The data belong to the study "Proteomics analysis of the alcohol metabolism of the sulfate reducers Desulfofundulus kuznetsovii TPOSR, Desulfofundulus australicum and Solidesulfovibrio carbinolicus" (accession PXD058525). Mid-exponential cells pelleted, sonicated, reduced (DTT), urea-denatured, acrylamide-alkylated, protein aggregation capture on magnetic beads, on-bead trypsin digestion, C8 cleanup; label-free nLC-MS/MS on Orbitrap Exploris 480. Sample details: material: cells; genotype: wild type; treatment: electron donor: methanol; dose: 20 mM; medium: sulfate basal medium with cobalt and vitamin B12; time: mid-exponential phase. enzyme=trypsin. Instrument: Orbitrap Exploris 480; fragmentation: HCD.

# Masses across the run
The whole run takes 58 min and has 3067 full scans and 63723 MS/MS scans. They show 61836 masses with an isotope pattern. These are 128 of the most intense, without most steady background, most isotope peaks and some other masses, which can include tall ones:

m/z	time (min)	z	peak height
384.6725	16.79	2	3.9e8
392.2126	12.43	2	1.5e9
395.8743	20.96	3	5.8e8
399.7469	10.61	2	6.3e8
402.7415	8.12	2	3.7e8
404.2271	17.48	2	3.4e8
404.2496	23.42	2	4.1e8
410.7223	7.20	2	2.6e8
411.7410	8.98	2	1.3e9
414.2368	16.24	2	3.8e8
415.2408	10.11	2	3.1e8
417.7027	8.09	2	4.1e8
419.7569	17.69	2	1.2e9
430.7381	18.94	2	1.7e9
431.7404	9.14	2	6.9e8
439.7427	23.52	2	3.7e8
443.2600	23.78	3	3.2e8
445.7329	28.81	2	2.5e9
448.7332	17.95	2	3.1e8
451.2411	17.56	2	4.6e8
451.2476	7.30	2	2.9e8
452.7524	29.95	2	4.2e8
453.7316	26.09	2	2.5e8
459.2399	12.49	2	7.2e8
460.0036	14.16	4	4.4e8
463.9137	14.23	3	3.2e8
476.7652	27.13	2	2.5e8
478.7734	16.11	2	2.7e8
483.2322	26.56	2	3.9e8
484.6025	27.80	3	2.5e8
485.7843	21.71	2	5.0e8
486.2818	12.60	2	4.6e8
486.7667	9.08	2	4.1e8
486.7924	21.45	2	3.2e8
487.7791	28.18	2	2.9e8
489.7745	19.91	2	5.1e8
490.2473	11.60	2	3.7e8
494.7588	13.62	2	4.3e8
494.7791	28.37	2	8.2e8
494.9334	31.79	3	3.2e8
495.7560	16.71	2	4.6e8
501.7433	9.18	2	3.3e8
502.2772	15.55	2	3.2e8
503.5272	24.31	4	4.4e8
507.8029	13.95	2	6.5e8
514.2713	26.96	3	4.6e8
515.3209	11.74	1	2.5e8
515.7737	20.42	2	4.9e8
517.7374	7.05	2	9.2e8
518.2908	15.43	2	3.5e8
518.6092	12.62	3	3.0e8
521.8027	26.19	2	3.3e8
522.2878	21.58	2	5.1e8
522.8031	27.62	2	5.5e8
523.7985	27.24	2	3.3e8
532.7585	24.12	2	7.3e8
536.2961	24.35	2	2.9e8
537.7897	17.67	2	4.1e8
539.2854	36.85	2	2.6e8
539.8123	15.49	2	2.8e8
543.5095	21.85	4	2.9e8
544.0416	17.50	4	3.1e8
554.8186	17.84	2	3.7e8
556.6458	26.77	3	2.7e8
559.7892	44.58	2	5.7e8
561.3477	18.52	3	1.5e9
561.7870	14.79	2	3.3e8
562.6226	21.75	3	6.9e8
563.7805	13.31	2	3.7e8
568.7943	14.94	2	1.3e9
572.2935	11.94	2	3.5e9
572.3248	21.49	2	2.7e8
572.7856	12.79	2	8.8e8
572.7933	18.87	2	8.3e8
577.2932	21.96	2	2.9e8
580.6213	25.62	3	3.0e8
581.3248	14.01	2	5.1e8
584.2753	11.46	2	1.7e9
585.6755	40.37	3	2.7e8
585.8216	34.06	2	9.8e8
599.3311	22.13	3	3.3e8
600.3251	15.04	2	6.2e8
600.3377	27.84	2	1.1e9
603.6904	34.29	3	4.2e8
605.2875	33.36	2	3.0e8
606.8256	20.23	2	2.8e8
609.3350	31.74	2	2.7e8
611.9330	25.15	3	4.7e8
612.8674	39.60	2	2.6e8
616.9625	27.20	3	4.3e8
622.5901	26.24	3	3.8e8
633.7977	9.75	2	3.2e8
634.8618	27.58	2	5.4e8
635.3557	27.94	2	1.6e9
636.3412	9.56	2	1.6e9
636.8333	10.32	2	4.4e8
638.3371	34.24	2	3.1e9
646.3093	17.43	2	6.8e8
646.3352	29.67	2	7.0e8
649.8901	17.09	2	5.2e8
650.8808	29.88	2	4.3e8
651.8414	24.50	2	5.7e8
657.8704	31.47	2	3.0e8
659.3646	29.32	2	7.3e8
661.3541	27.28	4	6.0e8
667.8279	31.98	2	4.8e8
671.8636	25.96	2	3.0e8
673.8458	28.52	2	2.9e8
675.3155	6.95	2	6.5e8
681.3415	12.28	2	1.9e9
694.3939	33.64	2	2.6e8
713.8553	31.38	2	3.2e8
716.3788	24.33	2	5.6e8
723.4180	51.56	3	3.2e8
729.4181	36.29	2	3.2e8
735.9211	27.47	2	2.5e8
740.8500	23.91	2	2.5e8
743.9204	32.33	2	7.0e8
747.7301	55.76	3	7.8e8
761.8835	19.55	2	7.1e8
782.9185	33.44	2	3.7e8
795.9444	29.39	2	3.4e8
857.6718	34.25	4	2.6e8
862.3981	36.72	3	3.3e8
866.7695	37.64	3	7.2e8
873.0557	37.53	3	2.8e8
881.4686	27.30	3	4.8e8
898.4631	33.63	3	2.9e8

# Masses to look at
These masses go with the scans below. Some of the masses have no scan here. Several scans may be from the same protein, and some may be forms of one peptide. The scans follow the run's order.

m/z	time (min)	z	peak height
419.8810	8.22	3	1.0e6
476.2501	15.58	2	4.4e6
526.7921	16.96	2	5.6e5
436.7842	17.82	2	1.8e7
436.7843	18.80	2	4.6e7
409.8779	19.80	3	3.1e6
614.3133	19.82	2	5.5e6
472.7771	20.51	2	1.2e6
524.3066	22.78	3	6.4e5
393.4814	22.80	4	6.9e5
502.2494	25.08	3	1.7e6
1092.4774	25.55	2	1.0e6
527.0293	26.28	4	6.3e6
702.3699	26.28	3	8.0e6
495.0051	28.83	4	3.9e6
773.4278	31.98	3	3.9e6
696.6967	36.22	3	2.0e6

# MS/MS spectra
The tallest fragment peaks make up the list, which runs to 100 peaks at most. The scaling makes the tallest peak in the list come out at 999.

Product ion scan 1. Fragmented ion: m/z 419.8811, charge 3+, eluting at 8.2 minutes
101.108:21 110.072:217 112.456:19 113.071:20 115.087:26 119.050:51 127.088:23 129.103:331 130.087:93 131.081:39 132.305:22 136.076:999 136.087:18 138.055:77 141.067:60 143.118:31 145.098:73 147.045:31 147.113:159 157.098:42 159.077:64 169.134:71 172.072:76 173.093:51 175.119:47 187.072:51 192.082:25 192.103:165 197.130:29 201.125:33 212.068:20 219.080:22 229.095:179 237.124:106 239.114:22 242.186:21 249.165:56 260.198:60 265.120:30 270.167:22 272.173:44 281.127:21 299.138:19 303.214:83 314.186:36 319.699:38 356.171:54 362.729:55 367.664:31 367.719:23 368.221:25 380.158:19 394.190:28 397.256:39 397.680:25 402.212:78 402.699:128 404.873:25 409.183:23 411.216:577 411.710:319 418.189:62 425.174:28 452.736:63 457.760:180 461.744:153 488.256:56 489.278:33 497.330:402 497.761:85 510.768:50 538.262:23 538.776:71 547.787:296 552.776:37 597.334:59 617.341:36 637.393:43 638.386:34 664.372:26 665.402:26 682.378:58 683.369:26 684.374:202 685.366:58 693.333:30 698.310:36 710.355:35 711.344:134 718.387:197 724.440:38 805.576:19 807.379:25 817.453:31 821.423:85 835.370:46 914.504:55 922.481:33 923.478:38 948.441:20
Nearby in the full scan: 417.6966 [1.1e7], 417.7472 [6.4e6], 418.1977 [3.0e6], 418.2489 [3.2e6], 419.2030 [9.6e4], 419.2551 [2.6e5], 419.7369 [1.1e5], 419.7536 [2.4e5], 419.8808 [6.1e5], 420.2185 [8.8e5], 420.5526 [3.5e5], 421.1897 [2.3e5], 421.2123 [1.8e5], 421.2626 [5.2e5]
Interpretation: YTATHSAEHLK 99%
Source protein: Small ribosomal subunit protein bS18 (rpsR, A0A4P6HMZ9, Solidesulfovibrio carbinolicus)
Peak labels:
- 147.113: y1
- 260.198: y2
- 397.256: y3
- 597.334: y5
- 684.374: y6
- 821.423: y7
- 411.216: y7^2
- 922.481: y8
- 461.744: y8^2
- 547.787: y10^2
- 265.120: b2
- 129.103: y1-H2O
- 130.087: y1-NH3
- 242.186: y2-H2O
- 402.212: y7-H2O^2
- 402.699: y7-NH3^2
- 452.736: y8-H2O^2
- 488.256: y9-H2O^2
- 538.776: y10-H2O^2
- 237.124: a2
- 131.081: int. SA-CO
- 141.067: int. SA-H2O
- 145.098: int. TA-CO
- 159.077: int. SA
- 173.093: int. TA
- 239.114: int. TH
- 101.108: immonium K
- 110.072: immonium H
- 136.076: immonium Y
- 923.478: y8 isotope

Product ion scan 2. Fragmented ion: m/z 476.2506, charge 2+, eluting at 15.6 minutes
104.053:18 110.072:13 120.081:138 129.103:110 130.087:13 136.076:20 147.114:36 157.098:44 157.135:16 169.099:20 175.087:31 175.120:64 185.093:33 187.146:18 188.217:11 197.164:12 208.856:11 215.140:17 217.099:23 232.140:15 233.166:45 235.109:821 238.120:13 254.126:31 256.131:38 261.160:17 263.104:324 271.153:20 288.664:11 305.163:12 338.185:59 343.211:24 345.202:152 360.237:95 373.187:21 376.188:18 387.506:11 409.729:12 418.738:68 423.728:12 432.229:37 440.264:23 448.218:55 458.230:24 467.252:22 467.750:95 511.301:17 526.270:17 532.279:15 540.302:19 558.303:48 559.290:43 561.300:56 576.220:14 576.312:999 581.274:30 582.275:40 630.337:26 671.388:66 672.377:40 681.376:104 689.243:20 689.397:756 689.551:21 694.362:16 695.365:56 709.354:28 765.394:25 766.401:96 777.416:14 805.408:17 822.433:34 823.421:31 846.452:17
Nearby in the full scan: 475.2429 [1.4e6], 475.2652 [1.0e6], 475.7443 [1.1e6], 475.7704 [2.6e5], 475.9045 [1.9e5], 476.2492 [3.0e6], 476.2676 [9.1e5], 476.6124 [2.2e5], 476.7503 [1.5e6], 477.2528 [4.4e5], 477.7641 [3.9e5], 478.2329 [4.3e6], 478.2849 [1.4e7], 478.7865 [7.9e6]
Interpretation: DFITDRGK 98%
Source protein: Small ribosomal subunit protein bS18 (rpsR, A0A4P6HMZ9, Solidesulfovibrio carbinolicus)
Peak labels:
- 147.114: y1
- 360.237: y3
- 576.312: y5
- 689.397: y6
- 345.202: y6^2
- 418.738: y7^2
- 263.104: b2
- 376.188: b3
- 129.103: y1-H2O
- 130.087: y1-NH3
- 343.211: y3-NH3
- 558.303: y5-H2O
- 559.290: y5-NH3
- 671.388: y6-H2O
- 672.377: y6-NH3
- 409.729: y7-H2O^2
- 235.109: a2
- 187.146: int. IT-CO
- 215.140: int. IT
- 233.166: int. FI-CO
- 261.160: int. FI
- 373.187: int. TDR
- 120.081: immonium F

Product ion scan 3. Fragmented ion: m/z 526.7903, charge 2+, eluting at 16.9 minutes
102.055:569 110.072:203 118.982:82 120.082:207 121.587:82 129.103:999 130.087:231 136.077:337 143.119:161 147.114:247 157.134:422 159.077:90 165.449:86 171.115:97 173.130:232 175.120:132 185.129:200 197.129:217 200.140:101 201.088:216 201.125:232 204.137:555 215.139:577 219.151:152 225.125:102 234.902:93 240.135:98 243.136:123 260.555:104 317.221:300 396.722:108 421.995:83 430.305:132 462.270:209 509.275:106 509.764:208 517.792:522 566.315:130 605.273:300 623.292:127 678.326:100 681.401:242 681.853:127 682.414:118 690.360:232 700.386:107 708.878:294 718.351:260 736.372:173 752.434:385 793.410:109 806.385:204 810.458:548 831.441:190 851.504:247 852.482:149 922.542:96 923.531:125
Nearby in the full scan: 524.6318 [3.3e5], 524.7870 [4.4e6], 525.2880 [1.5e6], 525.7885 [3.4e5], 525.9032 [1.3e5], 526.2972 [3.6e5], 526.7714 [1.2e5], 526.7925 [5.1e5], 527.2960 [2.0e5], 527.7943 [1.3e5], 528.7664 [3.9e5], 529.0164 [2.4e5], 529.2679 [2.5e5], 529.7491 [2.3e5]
Interpretation: ELENHLLGK 90%
Source protein: MerR family transcriptional regulator (C3Y92_01300, A0A4P6HRD8, Solidesulfovibrio carbinolicus)
Peak labels:
- 147.114: y1
- 204.137: y2
- 317.221: y3
- 430.305: y4
- 681.401: y6
- 810.458: y7
- 923.531: y8
- 462.270: y8^2
- 243.136: b2
- 623.292: b5
- 736.372: b6
- 129.103: y1-H2O
- 130.087: y1-NH3
- 793.410: y7-NH3
- 396.722: y7-H2O^2
- 225.125: b2-H2O
- 605.273: b5-H2O
- 718.351: b6-H2O
- 831.441: b7-H2O
- 102.055: a1
- 215.139: a2
- 517.792: precursor-H2O^2
- 143.119: int. LG-CO
- 171.115: int. LG
- 110.072: immonium H

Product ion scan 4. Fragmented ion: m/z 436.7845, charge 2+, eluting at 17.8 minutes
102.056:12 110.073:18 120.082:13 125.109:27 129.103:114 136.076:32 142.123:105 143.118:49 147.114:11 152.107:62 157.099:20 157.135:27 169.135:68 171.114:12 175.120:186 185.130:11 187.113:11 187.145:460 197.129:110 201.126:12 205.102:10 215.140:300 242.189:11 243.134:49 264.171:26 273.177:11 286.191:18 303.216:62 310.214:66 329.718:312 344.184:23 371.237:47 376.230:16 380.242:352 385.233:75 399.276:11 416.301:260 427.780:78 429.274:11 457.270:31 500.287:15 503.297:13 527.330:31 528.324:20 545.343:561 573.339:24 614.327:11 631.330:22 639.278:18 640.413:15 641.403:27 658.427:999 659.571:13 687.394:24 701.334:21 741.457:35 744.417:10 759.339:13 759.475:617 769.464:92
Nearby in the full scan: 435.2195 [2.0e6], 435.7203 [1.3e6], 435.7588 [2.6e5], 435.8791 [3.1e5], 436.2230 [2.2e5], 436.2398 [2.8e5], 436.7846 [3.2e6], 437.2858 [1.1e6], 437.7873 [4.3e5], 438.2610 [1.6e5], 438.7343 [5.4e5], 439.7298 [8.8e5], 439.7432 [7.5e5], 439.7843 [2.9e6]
Interpretation: LTLEIKR 99%
Source protein: Small ribosomal subunit protein bS18 (rpsR, A0A4P6HMZ9, Solidesulfovibrio carbinolicus)
Peak labels:
- 175.120: y1
- 303.216: y2
- 416.301: y3
- 545.343: y4
- 273.177: y4^2
- 658.427: y5
- 329.718: y5^2
- 759.475: y6
- 380.242: y6^2
- 215.140: b2
- 457.270: b4
- 286.191: y2-NH3
- 399.276: y3-NH3
- 527.330: y4-H2O
- 264.171: y4-H2O^2
- 640.413: y5-H2O
- 641.403: y5-NH3
- 371.237: y6-H2O^2
- 197.129: b2-H2O
- 310.214: b3-H2O
- 187.145: a2
- 429.274: a4
- 427.780: precursor-H2O^2
- 242.189: int. IK
- 243.134: int. LE
- 344.184: int. TLE
- 102.056: immonium E

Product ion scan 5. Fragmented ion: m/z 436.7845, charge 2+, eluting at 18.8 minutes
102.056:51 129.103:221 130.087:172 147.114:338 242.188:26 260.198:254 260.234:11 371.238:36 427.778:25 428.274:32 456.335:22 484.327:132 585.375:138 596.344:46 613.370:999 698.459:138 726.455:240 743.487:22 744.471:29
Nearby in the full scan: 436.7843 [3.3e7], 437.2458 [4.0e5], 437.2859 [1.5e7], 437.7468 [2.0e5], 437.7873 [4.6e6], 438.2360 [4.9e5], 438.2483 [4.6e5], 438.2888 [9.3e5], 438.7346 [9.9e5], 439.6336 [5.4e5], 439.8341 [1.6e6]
Interpretation: RLTLEIK 98%
Source protein: Small ribosomal subunit protein bS18 (rpsR, A0A4P6HMZ9, Solidesulfovibrio carbinolicus)
Peak labels:
- 147.114: y1
- 260.198: y2
- 371.238: b3
- 484.327: b4
- 613.370: b5
- 726.455: b6
- 129.103: y1-H2O
- 130.087: y1-NH3
- 242.188: y2-H2O
- 596.344: b5-NH3
- 456.335: a4
- 585.375: a5
- 698.459: a6
- 427.778: precursor-H2O^2
- 428.274: precursor-NH3^2
- 102.056: immonium E

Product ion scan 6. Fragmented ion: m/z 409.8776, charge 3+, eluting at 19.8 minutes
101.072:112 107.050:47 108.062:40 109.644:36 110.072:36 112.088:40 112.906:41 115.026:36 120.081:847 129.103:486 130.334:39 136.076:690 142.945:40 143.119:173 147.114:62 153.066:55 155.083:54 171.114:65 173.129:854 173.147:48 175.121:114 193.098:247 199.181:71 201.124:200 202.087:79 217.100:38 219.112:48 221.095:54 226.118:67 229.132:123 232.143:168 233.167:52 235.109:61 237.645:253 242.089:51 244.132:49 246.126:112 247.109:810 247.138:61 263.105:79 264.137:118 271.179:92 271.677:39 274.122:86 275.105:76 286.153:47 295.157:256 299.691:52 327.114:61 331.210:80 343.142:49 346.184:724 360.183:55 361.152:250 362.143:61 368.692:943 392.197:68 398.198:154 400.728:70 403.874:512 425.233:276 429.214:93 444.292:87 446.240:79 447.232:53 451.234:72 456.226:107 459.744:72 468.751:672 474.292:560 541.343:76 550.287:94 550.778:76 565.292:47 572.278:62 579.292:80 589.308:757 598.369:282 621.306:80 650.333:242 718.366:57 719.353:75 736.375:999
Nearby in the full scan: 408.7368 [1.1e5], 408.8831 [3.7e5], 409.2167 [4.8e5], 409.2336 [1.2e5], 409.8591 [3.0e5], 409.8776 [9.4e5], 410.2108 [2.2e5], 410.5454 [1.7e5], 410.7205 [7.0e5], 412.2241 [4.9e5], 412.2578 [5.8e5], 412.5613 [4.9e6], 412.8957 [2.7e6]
Interpretation: QYSIFDKNGR 99%
Source protein: Glycosyl transferase family 2 (C3Y92_01680, A0A4P6HLS6, Solidesulfovibrio carbinolicus)
Peak labels:
- 175.121: y1
- 232.143: y2
- 346.184: y3
- 237.645: y4^2
- 589.308: y5
- 295.157: y5^2
- 736.375: y6
- 368.692: y6^2
- 425.233: y7^2
- 468.751: y8^2
- 550.287: y9^2
- 108.062: y2-NH3^2
- 229.132: y4-NH3^2
- 572.278: y5-NH3
- 286.153: y5-H2O^2
- 718.366: y6-H2O
- 719.353: y6-NH3
- 360.183: y6-NH3^2
- 459.744: y8-H2O^2
- 274.122: b2-H2O
- 275.105: b2-NH3
- 361.152: b3-H2O
- 621.306: b5-H2O
- 101.072: a1
- 264.137: a2
- 403.874: precursor-H2O^3
- 173.129: int. SI-CO
- 201.124: int. SI
- 235.109: int. FD-CO
- 244.132: int. DK
- 263.105: int. FD
- 112.088: immonium R-NH3
- 120.081: immonium F
- 136.076: immonium Y

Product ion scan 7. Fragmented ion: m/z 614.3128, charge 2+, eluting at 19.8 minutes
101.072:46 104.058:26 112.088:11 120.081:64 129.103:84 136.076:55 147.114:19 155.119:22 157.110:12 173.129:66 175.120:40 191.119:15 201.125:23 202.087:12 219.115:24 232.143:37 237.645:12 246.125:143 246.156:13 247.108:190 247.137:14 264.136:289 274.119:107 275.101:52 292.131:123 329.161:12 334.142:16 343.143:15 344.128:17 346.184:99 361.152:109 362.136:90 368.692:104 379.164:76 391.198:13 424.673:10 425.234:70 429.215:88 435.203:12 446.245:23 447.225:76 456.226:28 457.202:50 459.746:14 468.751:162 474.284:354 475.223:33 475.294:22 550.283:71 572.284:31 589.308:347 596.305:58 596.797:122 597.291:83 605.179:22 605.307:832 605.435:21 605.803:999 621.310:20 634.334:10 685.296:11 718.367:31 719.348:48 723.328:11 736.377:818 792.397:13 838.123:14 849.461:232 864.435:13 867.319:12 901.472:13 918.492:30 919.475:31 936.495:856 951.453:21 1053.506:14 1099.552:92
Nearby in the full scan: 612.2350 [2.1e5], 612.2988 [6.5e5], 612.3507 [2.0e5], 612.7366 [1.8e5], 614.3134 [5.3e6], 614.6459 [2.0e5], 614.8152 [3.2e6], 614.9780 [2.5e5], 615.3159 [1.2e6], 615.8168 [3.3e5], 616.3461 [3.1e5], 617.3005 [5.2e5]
Same neutral mass as scan 6, at another charge and at about the same time. Recurring here: that scan's y2, y3, y5, y6, y6^2, y7^2, y8^2 and y9^2.
Interpretation: QYSIFDKNGR 99%
Source protein: Glycosyl transferase family 2 (C3Y92_01680, A0A4P6HLS6, Solidesulfovibrio carbinolicus)
Peak labels:
- 175.120: y1
- 232.143: y2
- 346.184: y3
- 474.284: y4
- 589.308: y5
- 736.377: y6
- 368.692: y6^2
- 849.461: y7
- 425.234: y7^2
- 936.495: y8
- 468.751: y8^2
- 1099.552: y9
- 550.283: y9^2
- 292.131: b2
- 379.164: b3
- 1053.506: b9
- 157.110: y1-H2O
- 329.161: y3-NH3
- 572.284: y5-NH3
- 718.367: y6-H2O
- 719.348: y6-NH3
- 918.492: y8-H2O
- 919.475: y8-NH3
- 459.746: y8-H2O^2
- 274.119: b2-H2O
- 275.101: b2-NH3
- 361.152: b3-H2O
- 362.136: b3-NH3
- 475.223: b4-NH3
- 621.310: b5-H2O
- 864.435: b7-H2O
- 101.072: a1
- 264.136: a2
- 605.307: precursor-H2O^2
- 605.803: precursor-NH3^2
- 173.129: int. SI-CO
- 201.125: int. SI
- 391.198: int. FDK
- 112.088: immonium R-NH3
- 120.081: immonium F
- 136.076: immonium Y

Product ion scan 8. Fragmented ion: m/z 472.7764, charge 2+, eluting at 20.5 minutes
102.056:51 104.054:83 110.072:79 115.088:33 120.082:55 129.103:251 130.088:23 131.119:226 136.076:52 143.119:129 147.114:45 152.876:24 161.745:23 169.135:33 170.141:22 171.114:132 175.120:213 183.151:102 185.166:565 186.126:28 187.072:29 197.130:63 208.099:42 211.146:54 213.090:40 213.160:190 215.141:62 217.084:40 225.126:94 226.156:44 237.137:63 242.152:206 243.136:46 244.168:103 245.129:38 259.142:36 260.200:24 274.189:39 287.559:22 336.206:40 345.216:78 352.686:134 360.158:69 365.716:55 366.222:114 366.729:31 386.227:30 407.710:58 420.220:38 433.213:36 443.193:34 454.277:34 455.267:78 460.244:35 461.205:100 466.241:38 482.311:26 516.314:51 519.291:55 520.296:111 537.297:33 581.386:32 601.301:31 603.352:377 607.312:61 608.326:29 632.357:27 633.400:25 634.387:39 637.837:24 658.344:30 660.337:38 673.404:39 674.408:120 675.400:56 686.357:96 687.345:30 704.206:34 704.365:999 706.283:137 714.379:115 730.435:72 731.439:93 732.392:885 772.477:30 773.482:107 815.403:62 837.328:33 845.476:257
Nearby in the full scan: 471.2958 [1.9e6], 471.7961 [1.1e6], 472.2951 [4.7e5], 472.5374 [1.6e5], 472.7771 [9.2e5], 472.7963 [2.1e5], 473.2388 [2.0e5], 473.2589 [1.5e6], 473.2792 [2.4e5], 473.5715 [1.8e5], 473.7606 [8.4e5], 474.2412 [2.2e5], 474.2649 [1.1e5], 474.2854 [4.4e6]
Interpretation: VLESELVR 99%
Source protein: MerR family transcriptional regulator (C3Y92_01300, A0A4P6HRD8, Solidesulfovibrio carbinolicus)
Peak labels:
- 175.120: y1
- 274.189: y2
- 516.314: y4
- 603.352: y5
- 732.392: y6
- 845.476: y7
- 213.160: b2
- 714.379: y6-H2O
- 185.166: a2
- 102.056: immonium E
Likely also present: IQPFDTPK [z=2] - y1 147.114, b2 242.152, y2 244.168, y3 345.216, y4 460.244, b5 601.301, y5 607.312, y6 704.365

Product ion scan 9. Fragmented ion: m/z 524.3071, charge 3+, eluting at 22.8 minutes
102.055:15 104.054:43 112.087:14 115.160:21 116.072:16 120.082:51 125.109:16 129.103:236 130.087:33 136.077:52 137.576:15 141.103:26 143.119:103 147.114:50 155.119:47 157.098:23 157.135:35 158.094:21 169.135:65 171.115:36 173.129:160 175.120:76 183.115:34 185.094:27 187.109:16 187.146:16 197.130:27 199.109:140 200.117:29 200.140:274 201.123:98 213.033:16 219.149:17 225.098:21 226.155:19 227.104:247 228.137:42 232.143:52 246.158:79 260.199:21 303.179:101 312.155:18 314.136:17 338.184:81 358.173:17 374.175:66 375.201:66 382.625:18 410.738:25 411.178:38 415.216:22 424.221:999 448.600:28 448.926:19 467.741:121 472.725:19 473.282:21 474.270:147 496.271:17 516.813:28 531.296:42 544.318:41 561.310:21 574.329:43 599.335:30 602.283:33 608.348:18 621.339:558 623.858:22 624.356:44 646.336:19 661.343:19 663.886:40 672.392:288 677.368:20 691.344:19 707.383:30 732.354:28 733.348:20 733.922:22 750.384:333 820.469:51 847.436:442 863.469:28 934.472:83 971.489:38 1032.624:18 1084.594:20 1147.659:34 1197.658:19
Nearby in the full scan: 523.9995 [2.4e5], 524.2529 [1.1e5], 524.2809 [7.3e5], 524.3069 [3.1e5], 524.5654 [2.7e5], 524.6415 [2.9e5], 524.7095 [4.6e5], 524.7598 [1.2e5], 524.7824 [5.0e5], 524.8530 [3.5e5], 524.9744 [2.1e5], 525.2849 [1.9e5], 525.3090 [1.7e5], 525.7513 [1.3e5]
Interpretation: NLPVDYKRPDILK 90%
Source protein: Small ribosomal subunit protein bS18 (rpsR, A0A4P6HMZ9, Solidesulfovibrio carbinolicus)
Peak labels:
- 147.114: y1
- 260.199: y2
- 187.146: y3^2
- 1032.624: y8
- 516.813: y8^2
- 1147.659: y9
- 574.329: y9^2
- 623.858: y10^2
- 672.392: y11^2
- 448.600: y11^3
- 228.137: b2
- 129.103: y1-H2O
- 130.087: y1-NH3
- 663.886: y11-NH3^2
- 200.140: a2
- 112.087: immonium R-NH3
- 136.077: immonium Y
Likely also present: LSPEFVEAR [z=2] - y1 175.120, b2 201.123, y2 246.158, y3 375.201, y4 474.270, y5 621.339, y6 750.384, y7 847.436, y8 934.472

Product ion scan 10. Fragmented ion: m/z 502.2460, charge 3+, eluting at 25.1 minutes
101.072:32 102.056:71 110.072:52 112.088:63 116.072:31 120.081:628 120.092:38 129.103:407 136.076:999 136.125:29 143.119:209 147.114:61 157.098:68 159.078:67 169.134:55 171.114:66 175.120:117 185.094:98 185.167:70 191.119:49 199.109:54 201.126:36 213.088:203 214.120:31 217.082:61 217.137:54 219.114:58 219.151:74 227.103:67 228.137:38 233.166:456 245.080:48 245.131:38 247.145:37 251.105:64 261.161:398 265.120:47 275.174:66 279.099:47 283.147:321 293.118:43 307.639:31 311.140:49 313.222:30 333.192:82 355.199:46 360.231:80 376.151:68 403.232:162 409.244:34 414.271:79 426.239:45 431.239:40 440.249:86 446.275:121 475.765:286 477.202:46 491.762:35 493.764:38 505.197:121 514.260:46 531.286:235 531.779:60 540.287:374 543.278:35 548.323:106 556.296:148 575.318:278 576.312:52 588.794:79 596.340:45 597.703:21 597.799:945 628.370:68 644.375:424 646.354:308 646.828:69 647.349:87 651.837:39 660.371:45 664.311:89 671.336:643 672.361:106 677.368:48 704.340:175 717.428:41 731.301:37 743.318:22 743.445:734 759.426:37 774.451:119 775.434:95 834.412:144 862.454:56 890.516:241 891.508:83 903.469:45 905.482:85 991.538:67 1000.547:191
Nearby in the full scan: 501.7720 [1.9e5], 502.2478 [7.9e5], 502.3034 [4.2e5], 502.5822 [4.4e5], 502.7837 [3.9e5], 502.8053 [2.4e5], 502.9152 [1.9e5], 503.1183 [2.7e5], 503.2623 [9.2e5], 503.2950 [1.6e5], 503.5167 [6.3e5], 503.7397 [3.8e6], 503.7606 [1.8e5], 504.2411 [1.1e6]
Interpretation: YFDEASSINFRR 99%
Source protein: Glycosyl transferase family 2 (C3Y92_01680, A0A4P6HLS6, Solidesulfovibrio carbinolicus)
Peak labels:
- 175.120: y1
- 440.249: y7^2
- 475.765: y8^2
- 540.287: y9^2
- 597.799: y10^2
- 671.336: y11^2
- 311.140: b2
- 774.451: y6-H2O
- 775.434: y6-NH3
- 862.454: y7-NH3
- 431.239: y7-H2O^2
- 531.286: y9-H2O^2
- 531.779: y9-NH3^2
- 588.794: y10-H2O^2
- 283.147: a2
- 102.056: immonium E
- 112.088: immonium R-NH3
- 120.081: immonium F
- 136.076: immonium Y
Likely also present: IFVLQGAAGK [z=2] - y1 147.114, b2 261.161, y3 275.174, b3 360.231, y5 403.232, y7 644.375, y8 743.445, y9 890.516

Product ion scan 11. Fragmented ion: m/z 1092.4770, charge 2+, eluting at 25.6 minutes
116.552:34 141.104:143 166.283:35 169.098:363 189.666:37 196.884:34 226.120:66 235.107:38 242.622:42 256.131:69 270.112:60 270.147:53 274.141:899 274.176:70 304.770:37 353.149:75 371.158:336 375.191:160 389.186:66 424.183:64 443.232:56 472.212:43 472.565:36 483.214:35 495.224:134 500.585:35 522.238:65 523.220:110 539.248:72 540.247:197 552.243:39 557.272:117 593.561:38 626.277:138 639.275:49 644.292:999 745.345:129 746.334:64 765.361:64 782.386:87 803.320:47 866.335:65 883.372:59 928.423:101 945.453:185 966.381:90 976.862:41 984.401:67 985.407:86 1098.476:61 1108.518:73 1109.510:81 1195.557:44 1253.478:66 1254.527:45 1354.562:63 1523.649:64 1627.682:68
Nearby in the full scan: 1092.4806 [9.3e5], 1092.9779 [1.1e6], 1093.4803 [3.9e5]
Interpretation: GLSNANPQYYSDETPGDTPAS 99%
Source protein: Glycosyl transferase family 2 (C3Y92_01680, A0A4P6HLS6, Solidesulfovibrio carbinolicus)
Peak labels:
- 274.141: y3
- 375.191: y4
- 644.292: y7
- 745.345: y8
- 1627.682: y15
- 443.232: b5
- 557.272: b6
- 782.386: b8
- 945.453: b9
- 1108.518: b10
- 1195.557: b11
- 256.131: y3-H2O
- 472.212: y5-H2O
- 626.277: y7-H2O
- 540.247: b6-NH3
- 765.361: b8-NH3
- 928.423: b9-NH3
- 1523.649: b14-NH3
- 141.104: int. PA-CO
- 169.098: int. PA
- 226.120: int. PQ
- 270.112: int. PGD
- 270.147: int. TPA
- 371.158: int. TPGD
- 389.186: int. PQY
- 539.248: int. PGDTPA

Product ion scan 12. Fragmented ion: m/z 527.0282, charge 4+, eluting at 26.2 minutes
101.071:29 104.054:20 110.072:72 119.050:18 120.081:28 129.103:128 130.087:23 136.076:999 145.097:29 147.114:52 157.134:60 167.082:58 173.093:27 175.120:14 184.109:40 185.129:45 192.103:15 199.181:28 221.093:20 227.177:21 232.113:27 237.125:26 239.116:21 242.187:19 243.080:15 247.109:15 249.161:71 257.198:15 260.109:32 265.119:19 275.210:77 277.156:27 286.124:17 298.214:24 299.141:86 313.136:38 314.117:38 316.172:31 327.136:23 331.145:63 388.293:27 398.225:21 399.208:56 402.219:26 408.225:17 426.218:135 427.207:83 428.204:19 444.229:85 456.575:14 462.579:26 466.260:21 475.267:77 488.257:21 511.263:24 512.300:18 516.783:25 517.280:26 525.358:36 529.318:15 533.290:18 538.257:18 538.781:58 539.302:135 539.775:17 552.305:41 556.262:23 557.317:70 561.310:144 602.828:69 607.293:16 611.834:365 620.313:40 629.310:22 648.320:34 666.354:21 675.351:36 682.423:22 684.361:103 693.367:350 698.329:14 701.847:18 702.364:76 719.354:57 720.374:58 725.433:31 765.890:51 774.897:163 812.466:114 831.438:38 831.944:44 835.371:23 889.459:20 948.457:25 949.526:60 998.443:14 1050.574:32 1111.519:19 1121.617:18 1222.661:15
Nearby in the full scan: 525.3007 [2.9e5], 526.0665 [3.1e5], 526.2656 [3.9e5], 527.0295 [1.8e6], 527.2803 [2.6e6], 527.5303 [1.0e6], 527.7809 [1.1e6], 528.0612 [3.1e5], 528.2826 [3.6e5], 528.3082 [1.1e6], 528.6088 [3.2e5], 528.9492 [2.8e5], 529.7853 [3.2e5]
Interpretation: QMALLYYTATHSAEHLKK 99%
Source protein: Small ribosomal subunit protein bS18 (rpsR, A0A4P6HMZ9, Solidesulfovibrio carbinolicus)
Peak labels:
- 147.114: y1
- 275.210: y2
- 388.293: y3
- 525.358: y4
- 725.433: y6
- 812.466: y7
- 949.526: y8
- 475.267: y8^2
- 1050.574: y9
- 1121.617: y10
- 561.310: y10^2
- 1222.661: y11
- 611.834: y11^2
- 408.225: y11^3
- 693.367: y12^2
- 462.579: y12^3
- 774.897: y13^2
- 831.438: y14^2
- 260.109: b2
- 331.145: b3
- 444.229: b4
- 557.317: b5
- 720.374: b6
- 129.103: y1-H2O
- 130.087: y1-NH3
- 257.198: y2-H2O
- 398.225: y7-NH3^2
- 466.260: y8-H2O^2
- 516.783: y9-H2O^2
- 517.280: y9-NH3^2
- 552.305: y10-H2O^2
- 602.828: y11-H2O^2
- 684.361: y12-H2O^2
- 765.890: y13-H2O^2
- 243.080: b2-NH3
- 313.136: b3-H2O
- 314.117: b3-NH3
- 426.218: b4-H2O
- 427.207: b4-NH3
- 539.302: b5-H2O
- 702.364: b6-H2O
- 101.071: a1
- 232.113: a2
- 529.318: a5
- 145.097: int. TA-CO
- 157.134: int. AL-CO
- 173.093: int. TA
- 185.129: int. AL
- 199.181: int. LL-CO
- 227.177: int. LL
- 237.125: int. YT-CO
- 239.116: int. TH
- 242.187: int. LK
- 247.109: int. YT-H2O
- 249.161: int. LY-CO
- 265.119: int. YT
- 277.156: int. LY
- 298.214: int. ALL
- 299.141: int. YY-CO
- 316.172: int. MAL
- 327.136: int. YY
- 104.054: immonium M
- 110.072: immonium H
- 136.076: immonium Y
- 831.944: y14^2 isotope

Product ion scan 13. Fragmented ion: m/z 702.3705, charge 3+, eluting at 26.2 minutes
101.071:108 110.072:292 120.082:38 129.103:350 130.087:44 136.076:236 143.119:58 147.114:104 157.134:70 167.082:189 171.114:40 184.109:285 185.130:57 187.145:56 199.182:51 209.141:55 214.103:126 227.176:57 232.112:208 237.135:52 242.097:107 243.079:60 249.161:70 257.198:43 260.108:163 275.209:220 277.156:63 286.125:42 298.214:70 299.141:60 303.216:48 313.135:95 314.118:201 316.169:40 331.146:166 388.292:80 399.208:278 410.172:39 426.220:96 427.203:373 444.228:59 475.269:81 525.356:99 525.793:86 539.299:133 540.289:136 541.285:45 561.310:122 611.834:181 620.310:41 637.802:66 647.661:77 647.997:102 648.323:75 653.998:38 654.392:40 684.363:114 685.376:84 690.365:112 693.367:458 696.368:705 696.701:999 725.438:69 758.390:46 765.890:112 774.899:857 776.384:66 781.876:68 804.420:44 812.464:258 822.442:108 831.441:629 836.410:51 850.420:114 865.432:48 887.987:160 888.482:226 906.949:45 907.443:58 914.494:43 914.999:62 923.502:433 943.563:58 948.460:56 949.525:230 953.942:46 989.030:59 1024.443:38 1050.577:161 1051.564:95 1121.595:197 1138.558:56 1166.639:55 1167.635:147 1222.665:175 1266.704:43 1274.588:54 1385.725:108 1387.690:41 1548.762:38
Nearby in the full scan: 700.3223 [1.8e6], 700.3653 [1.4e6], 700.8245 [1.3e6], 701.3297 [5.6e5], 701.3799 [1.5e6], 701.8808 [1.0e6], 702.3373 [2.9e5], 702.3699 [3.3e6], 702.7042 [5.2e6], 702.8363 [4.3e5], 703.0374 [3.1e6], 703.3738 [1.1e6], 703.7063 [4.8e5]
Same neutral mass as scan 12, at another charge and at about the same time. Shared peaks include scan 12's y8^2, y9, y10^2, y11, y11^2, y12^2, y13^2 and y14^2.
Interpretation: QMALLYYTATHSAEHLKK 99%
Source protein: Small ribosomal subunit protein bS18 (rpsR, A0A4P6HMZ9, Solidesulfovibrio carbinolicus)
Peak labels:
- 147.114: y1
- 275.209: y2
- 388.292: y3
- 525.356: y4
- 654.392: y5
- 725.438: y6
- 812.464: y7
- 949.525: y8
- 475.269: y8^2
- 1050.577: y9
- 525.793: y9^2
- 561.310: y10^2
- 1222.665: y11
- 611.834: y11^2
- 1385.725: y12
- 693.367: y12^2
- 774.899: y13^2
- 831.441: y14^2
- 887.987: y15^2
- 923.502: y16^2
- 989.030: y17^2
- 260.108: b2
- 331.146: b3
- 444.228: b4
- 129.103: y1-H2O
- 130.087: y1-NH3
- 257.198: y2-H2O
- 684.363: y12-H2O^2
- 765.890: y13-H2O^2
- 822.442: y14-H2O^2
- 914.494: y16-H2O^2
- 914.999: y16-NH3^2
- 242.097: b2-H2O
- 243.079: b2-NH3
- 313.135: b3-H2O
- 314.118: b3-NH3
- 426.220: b4-H2O
- 427.203: b4-NH3
- 539.299: b5-H2O
- 540.289: b5-NH3
- 865.432: b7-H2O
- 1138.558: b10-H2O
- 781.876: b14-H2O^2
- 906.949: b16-H2O^2
- 907.443: b16-NH3^2
- 101.071: a1
- 232.112: a2
- 696.368: precursor-H2O^3
- 696.701: precursor-NH3^3
- 157.134: int. AL-CO
- 185.130: int. AL
- 199.182: int. LL-CO
- 227.176: int. LL
- 249.161: int. LY-CO
- 277.156: int. LY
- 298.214: int. ALL
- 316.169: int. MAL
- 110.072: immonium H
- 136.076: immonium Y
- 888.482: y15^2 isotope

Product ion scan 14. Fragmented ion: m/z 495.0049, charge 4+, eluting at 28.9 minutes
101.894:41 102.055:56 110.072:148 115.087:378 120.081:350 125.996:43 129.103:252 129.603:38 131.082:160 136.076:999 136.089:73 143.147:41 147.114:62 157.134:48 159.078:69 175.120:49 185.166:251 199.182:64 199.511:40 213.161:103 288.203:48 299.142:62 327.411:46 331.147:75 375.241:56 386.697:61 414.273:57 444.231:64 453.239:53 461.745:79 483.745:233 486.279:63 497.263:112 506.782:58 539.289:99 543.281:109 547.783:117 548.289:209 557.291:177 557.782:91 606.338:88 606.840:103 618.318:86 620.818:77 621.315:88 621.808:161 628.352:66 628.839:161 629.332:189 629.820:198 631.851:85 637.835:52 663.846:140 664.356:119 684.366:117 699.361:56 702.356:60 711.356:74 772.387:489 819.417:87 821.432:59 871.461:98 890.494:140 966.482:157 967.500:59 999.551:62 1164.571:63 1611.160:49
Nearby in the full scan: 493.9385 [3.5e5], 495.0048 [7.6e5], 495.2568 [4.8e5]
Compared with scan 12, the neutral mass is about 128.09 Da lighter. The peaks in common include that scan's b3, b4 and y1. Moved by the same mass, divided by the ion's charge: scan 12's y7 to 684.366 (y6 here), y8 to 821.432 (y7 here), y10^2 to 497.263 (y9^2 here), y11^2 to 547.783 (y10^2 here).
Interpretation: QMALLYYTATHSAEHLK 99%
Source protein: Small ribosomal subunit protein bS18 (rpsR, A0A4P6HMZ9, Solidesulfovibrio carbinolicus)
Peak labels:
- 147.114: y1
- 684.366: y6
- 821.432: y7
- 461.745: y8^2
- 497.263: y9^2
- 547.783: y10^2
- 331.147: b3
- 444.231: b4
- 129.103: y1-H2O
- 453.239: y8-NH3^2
- 966.482: b8-H2O
- 102.055: immonium E
- 110.072: immonium H
- 136.076: immonium Y

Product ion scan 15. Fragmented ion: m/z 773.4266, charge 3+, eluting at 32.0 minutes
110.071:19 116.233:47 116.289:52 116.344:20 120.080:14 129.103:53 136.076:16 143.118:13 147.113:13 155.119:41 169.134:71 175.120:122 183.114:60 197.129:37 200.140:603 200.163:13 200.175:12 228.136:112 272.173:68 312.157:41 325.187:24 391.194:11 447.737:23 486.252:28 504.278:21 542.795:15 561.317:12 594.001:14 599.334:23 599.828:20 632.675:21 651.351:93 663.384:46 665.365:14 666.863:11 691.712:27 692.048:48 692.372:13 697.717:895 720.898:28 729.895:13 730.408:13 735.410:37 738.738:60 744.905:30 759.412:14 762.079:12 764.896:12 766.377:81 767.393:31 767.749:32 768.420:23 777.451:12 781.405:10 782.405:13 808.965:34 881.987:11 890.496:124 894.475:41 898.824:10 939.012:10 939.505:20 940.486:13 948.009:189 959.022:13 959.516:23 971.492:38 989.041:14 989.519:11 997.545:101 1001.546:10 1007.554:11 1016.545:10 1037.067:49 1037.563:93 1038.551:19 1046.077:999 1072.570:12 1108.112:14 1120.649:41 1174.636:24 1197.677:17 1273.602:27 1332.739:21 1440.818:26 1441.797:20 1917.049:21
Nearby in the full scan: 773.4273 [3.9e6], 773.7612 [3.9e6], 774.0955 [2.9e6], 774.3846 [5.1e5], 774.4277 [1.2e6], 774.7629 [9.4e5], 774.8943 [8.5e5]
Relative to scan 9, the neutral mass is about 747.36 Da heavier. The peaks in common include that scan's b2. Shifted by that mass, divided by the ion's charge: that scan's y1 to 894.475 (y7 here), y2 to 1007.554 (y8 here), y8^2 to 890.496 (y14^2 here), y9^2 to 948.009 (y15^2 here), y10^2 to 997.545 (y16^2 here).
Interpretation: NLPVDYKRPDILKDFITDR 99%
Source protein: Small ribosomal subunit protein bS18 (rpsR, A0A4P6HMZ9, Solidesulfovibrio carbinolicus)
Peak labels:
- 175.120: y1
- 391.194: y3
- 504.278: y4
- 651.351: y5
- 766.377: y6
- 894.475: y7
- 447.737: y7^2
- 1007.554: y8
- 1120.649: y9
- 1332.739: y11
- 666.863: y11^2
- 744.905: y12^2
- 808.965: y13^2
- 890.496: y14^2
- 948.009: y15^2
- 997.545: y16^2
- 665.365: y16^3
- 1046.077: y17^2
- 697.717: y17^3
- 735.410: y18^3
- 228.136: b2
- 325.187: b3
- 1072.570: b18^2
- 881.987: y14-NH3^2
- 939.012: y15-H2O^2
- 939.505: y15-NH3^2
- 989.041: y16-NH3^2
- 1037.067: y17-H2O^2
- 1037.563: y17-NH3^2
- 768.420: b13-NH3^2
- 200.140: a2
- 767.749: precursor-NH3^3
- 169.134: int. PV-CO
- 197.129: int. PV
- 312.157: int. PVD
- 120.080: immonium F
- 136.076: immonium Y

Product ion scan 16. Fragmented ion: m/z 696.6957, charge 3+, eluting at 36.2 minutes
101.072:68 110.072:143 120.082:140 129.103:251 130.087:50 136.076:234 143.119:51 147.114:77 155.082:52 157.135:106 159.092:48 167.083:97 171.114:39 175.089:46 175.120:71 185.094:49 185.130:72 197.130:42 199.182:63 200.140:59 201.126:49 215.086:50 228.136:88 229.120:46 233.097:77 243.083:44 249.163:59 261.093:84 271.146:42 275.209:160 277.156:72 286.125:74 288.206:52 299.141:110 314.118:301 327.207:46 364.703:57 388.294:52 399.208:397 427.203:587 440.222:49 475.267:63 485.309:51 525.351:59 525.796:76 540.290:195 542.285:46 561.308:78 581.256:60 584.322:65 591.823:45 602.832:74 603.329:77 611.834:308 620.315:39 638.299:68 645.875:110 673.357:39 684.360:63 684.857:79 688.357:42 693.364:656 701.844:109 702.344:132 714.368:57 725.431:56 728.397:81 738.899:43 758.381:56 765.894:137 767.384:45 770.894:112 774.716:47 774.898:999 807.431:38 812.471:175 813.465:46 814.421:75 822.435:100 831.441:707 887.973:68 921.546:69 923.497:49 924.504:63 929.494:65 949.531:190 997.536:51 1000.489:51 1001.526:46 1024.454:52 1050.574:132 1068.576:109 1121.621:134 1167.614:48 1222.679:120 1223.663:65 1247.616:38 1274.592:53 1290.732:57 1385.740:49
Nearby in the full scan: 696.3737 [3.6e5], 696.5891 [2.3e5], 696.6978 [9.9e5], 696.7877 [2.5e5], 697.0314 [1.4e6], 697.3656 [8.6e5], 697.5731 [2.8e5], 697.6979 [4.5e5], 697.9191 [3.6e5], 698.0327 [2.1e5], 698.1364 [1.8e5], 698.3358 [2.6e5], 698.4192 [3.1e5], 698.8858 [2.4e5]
Against scan 12, this peptide measures about 17.02 Da lighter. The peaks in common include that scan's y9, y10, y10^2, y11, y11^2, y12^2, y13^2 and y14^2. Moved by the same mass: scan 12's b2 to 243.083, b3 to 314.118, b4 to 427.203, b5 to 540.290.
Interpretation: [-17.0265]-QMALLYYTATHSAEHLKK 99%
Source protein: Small ribosomal subunit protein bS18 (rpsR, A0A4P6HMZ9, Solidesulfovibrio carbinolicus)
Peak labels:
- 147.114: y1
- 275.209: y2
- 388.294: y3
- 525.351: y4
- 725.431: y6
- 812.471: y7
- 949.531: y8
- 475.267: y8^2
- 1050.574: y9
- 525.796: y9^2
- 1121.621: y10
- 561.308: y10^2
- 1222.679: y11
- 611.834: y11^2
- 1385.740: y12
- 693.364: y12^2
- 774.898: y13^2
- 831.441: y14^2
- 887.973: y15^2
- 923.497: y16^2
- 243.083: b2
- 314.118: b3
- 427.203: b4
- 540.290: b5
- 129.103: y1-H2O
- 130.087: y1-NH3
- 602.832: y11-H2O^2
- 603.329: y11-NH3^2
- 684.360: y12-H2O^2
- 684.857: y12-NH3^2
- 765.894: y13-H2O^2
- 822.435: y14-H2O^2
- 215.086: a2
- 286.125: a3
- 399.208: a4
- 157.135: int. AL-CO
- 185.130: int. AL
- 249.163: int. LY-CO
- 277.156: int. LY
- 440.222: int. LYY
- 101.072: immonium Q
- 110.072: immonium H
- 136.076: immonium Y

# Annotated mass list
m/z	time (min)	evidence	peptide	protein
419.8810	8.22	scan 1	YTATHSAEHLK	rpsR
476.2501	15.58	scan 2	DFITDRGK	rpsR
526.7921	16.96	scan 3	ELENHLLGK	MerR family transcriptional regulator (A0A4P6HRD8)
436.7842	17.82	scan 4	LTLEIKR	rpsR
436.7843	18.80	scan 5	RLTLEIK	rpsR
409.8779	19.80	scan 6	QYSIFDKNGR	Glycosyl transferase family 2 (A0A4P6HLS6)
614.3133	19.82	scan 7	QYSIFDKNGR	Glycosyl transferase family 2 (A0A4P6HLS6)
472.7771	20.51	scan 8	VLESELVR	MerR family transcriptional regulator (A0A4P6HRD8)
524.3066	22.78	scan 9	NLPVDYKRPDILK	rpsR
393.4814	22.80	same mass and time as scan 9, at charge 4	NLPVDYKRPDILK	rpsR
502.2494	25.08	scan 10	YFDEASSINFRR	Glycosyl transferase family 2 (A0A4P6HLS6)
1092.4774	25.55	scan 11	GLSNANPQYYSDETPGDTPAS	Glycosyl transferase family 2 (A0A4P6HLS6)
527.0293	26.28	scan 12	QMALLYYTATHSAEHLKK	rpsR
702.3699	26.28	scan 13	QMALLYYTATHSAEHLKK	rpsR
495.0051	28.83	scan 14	QMALLYYTATHSAEHLK	rpsR
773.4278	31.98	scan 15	NLPVDYKRPDILKDFITDR	rpsR
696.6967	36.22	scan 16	[-17.0265]-QMALLYYTATHSAEHLKK	rpsR

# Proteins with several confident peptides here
- Scans 1, 2, 4, 5, 9, 12, 13, 14, 15 and 16: 8 peptides of Small ribosomal subunit protein bS18 (rpsR, A0A4P6HMZ9, Solidesulfovibrio carbinolicus). These scans cover residues 21-41, 57-64 and 67-84 of its 85 residues.
- Scans 3 and 8: 2 peptides of MerR family transcriptional regulator (C3Y92_01300, A0A4P6HRD8, Solidesulfovibrio carbinolicus). These scans cover residues 168-175 and 182-190 of its 201 residues.
- Scans 6, 7, 10 and 11: 3 peptides of Glycosyl transferase family 2 (C3Y92_01680, A0A4P6HLS6, Solidesulfovibrio carbinolicus). These scans cover residues 205-216 and 240-270 of its 270 residues.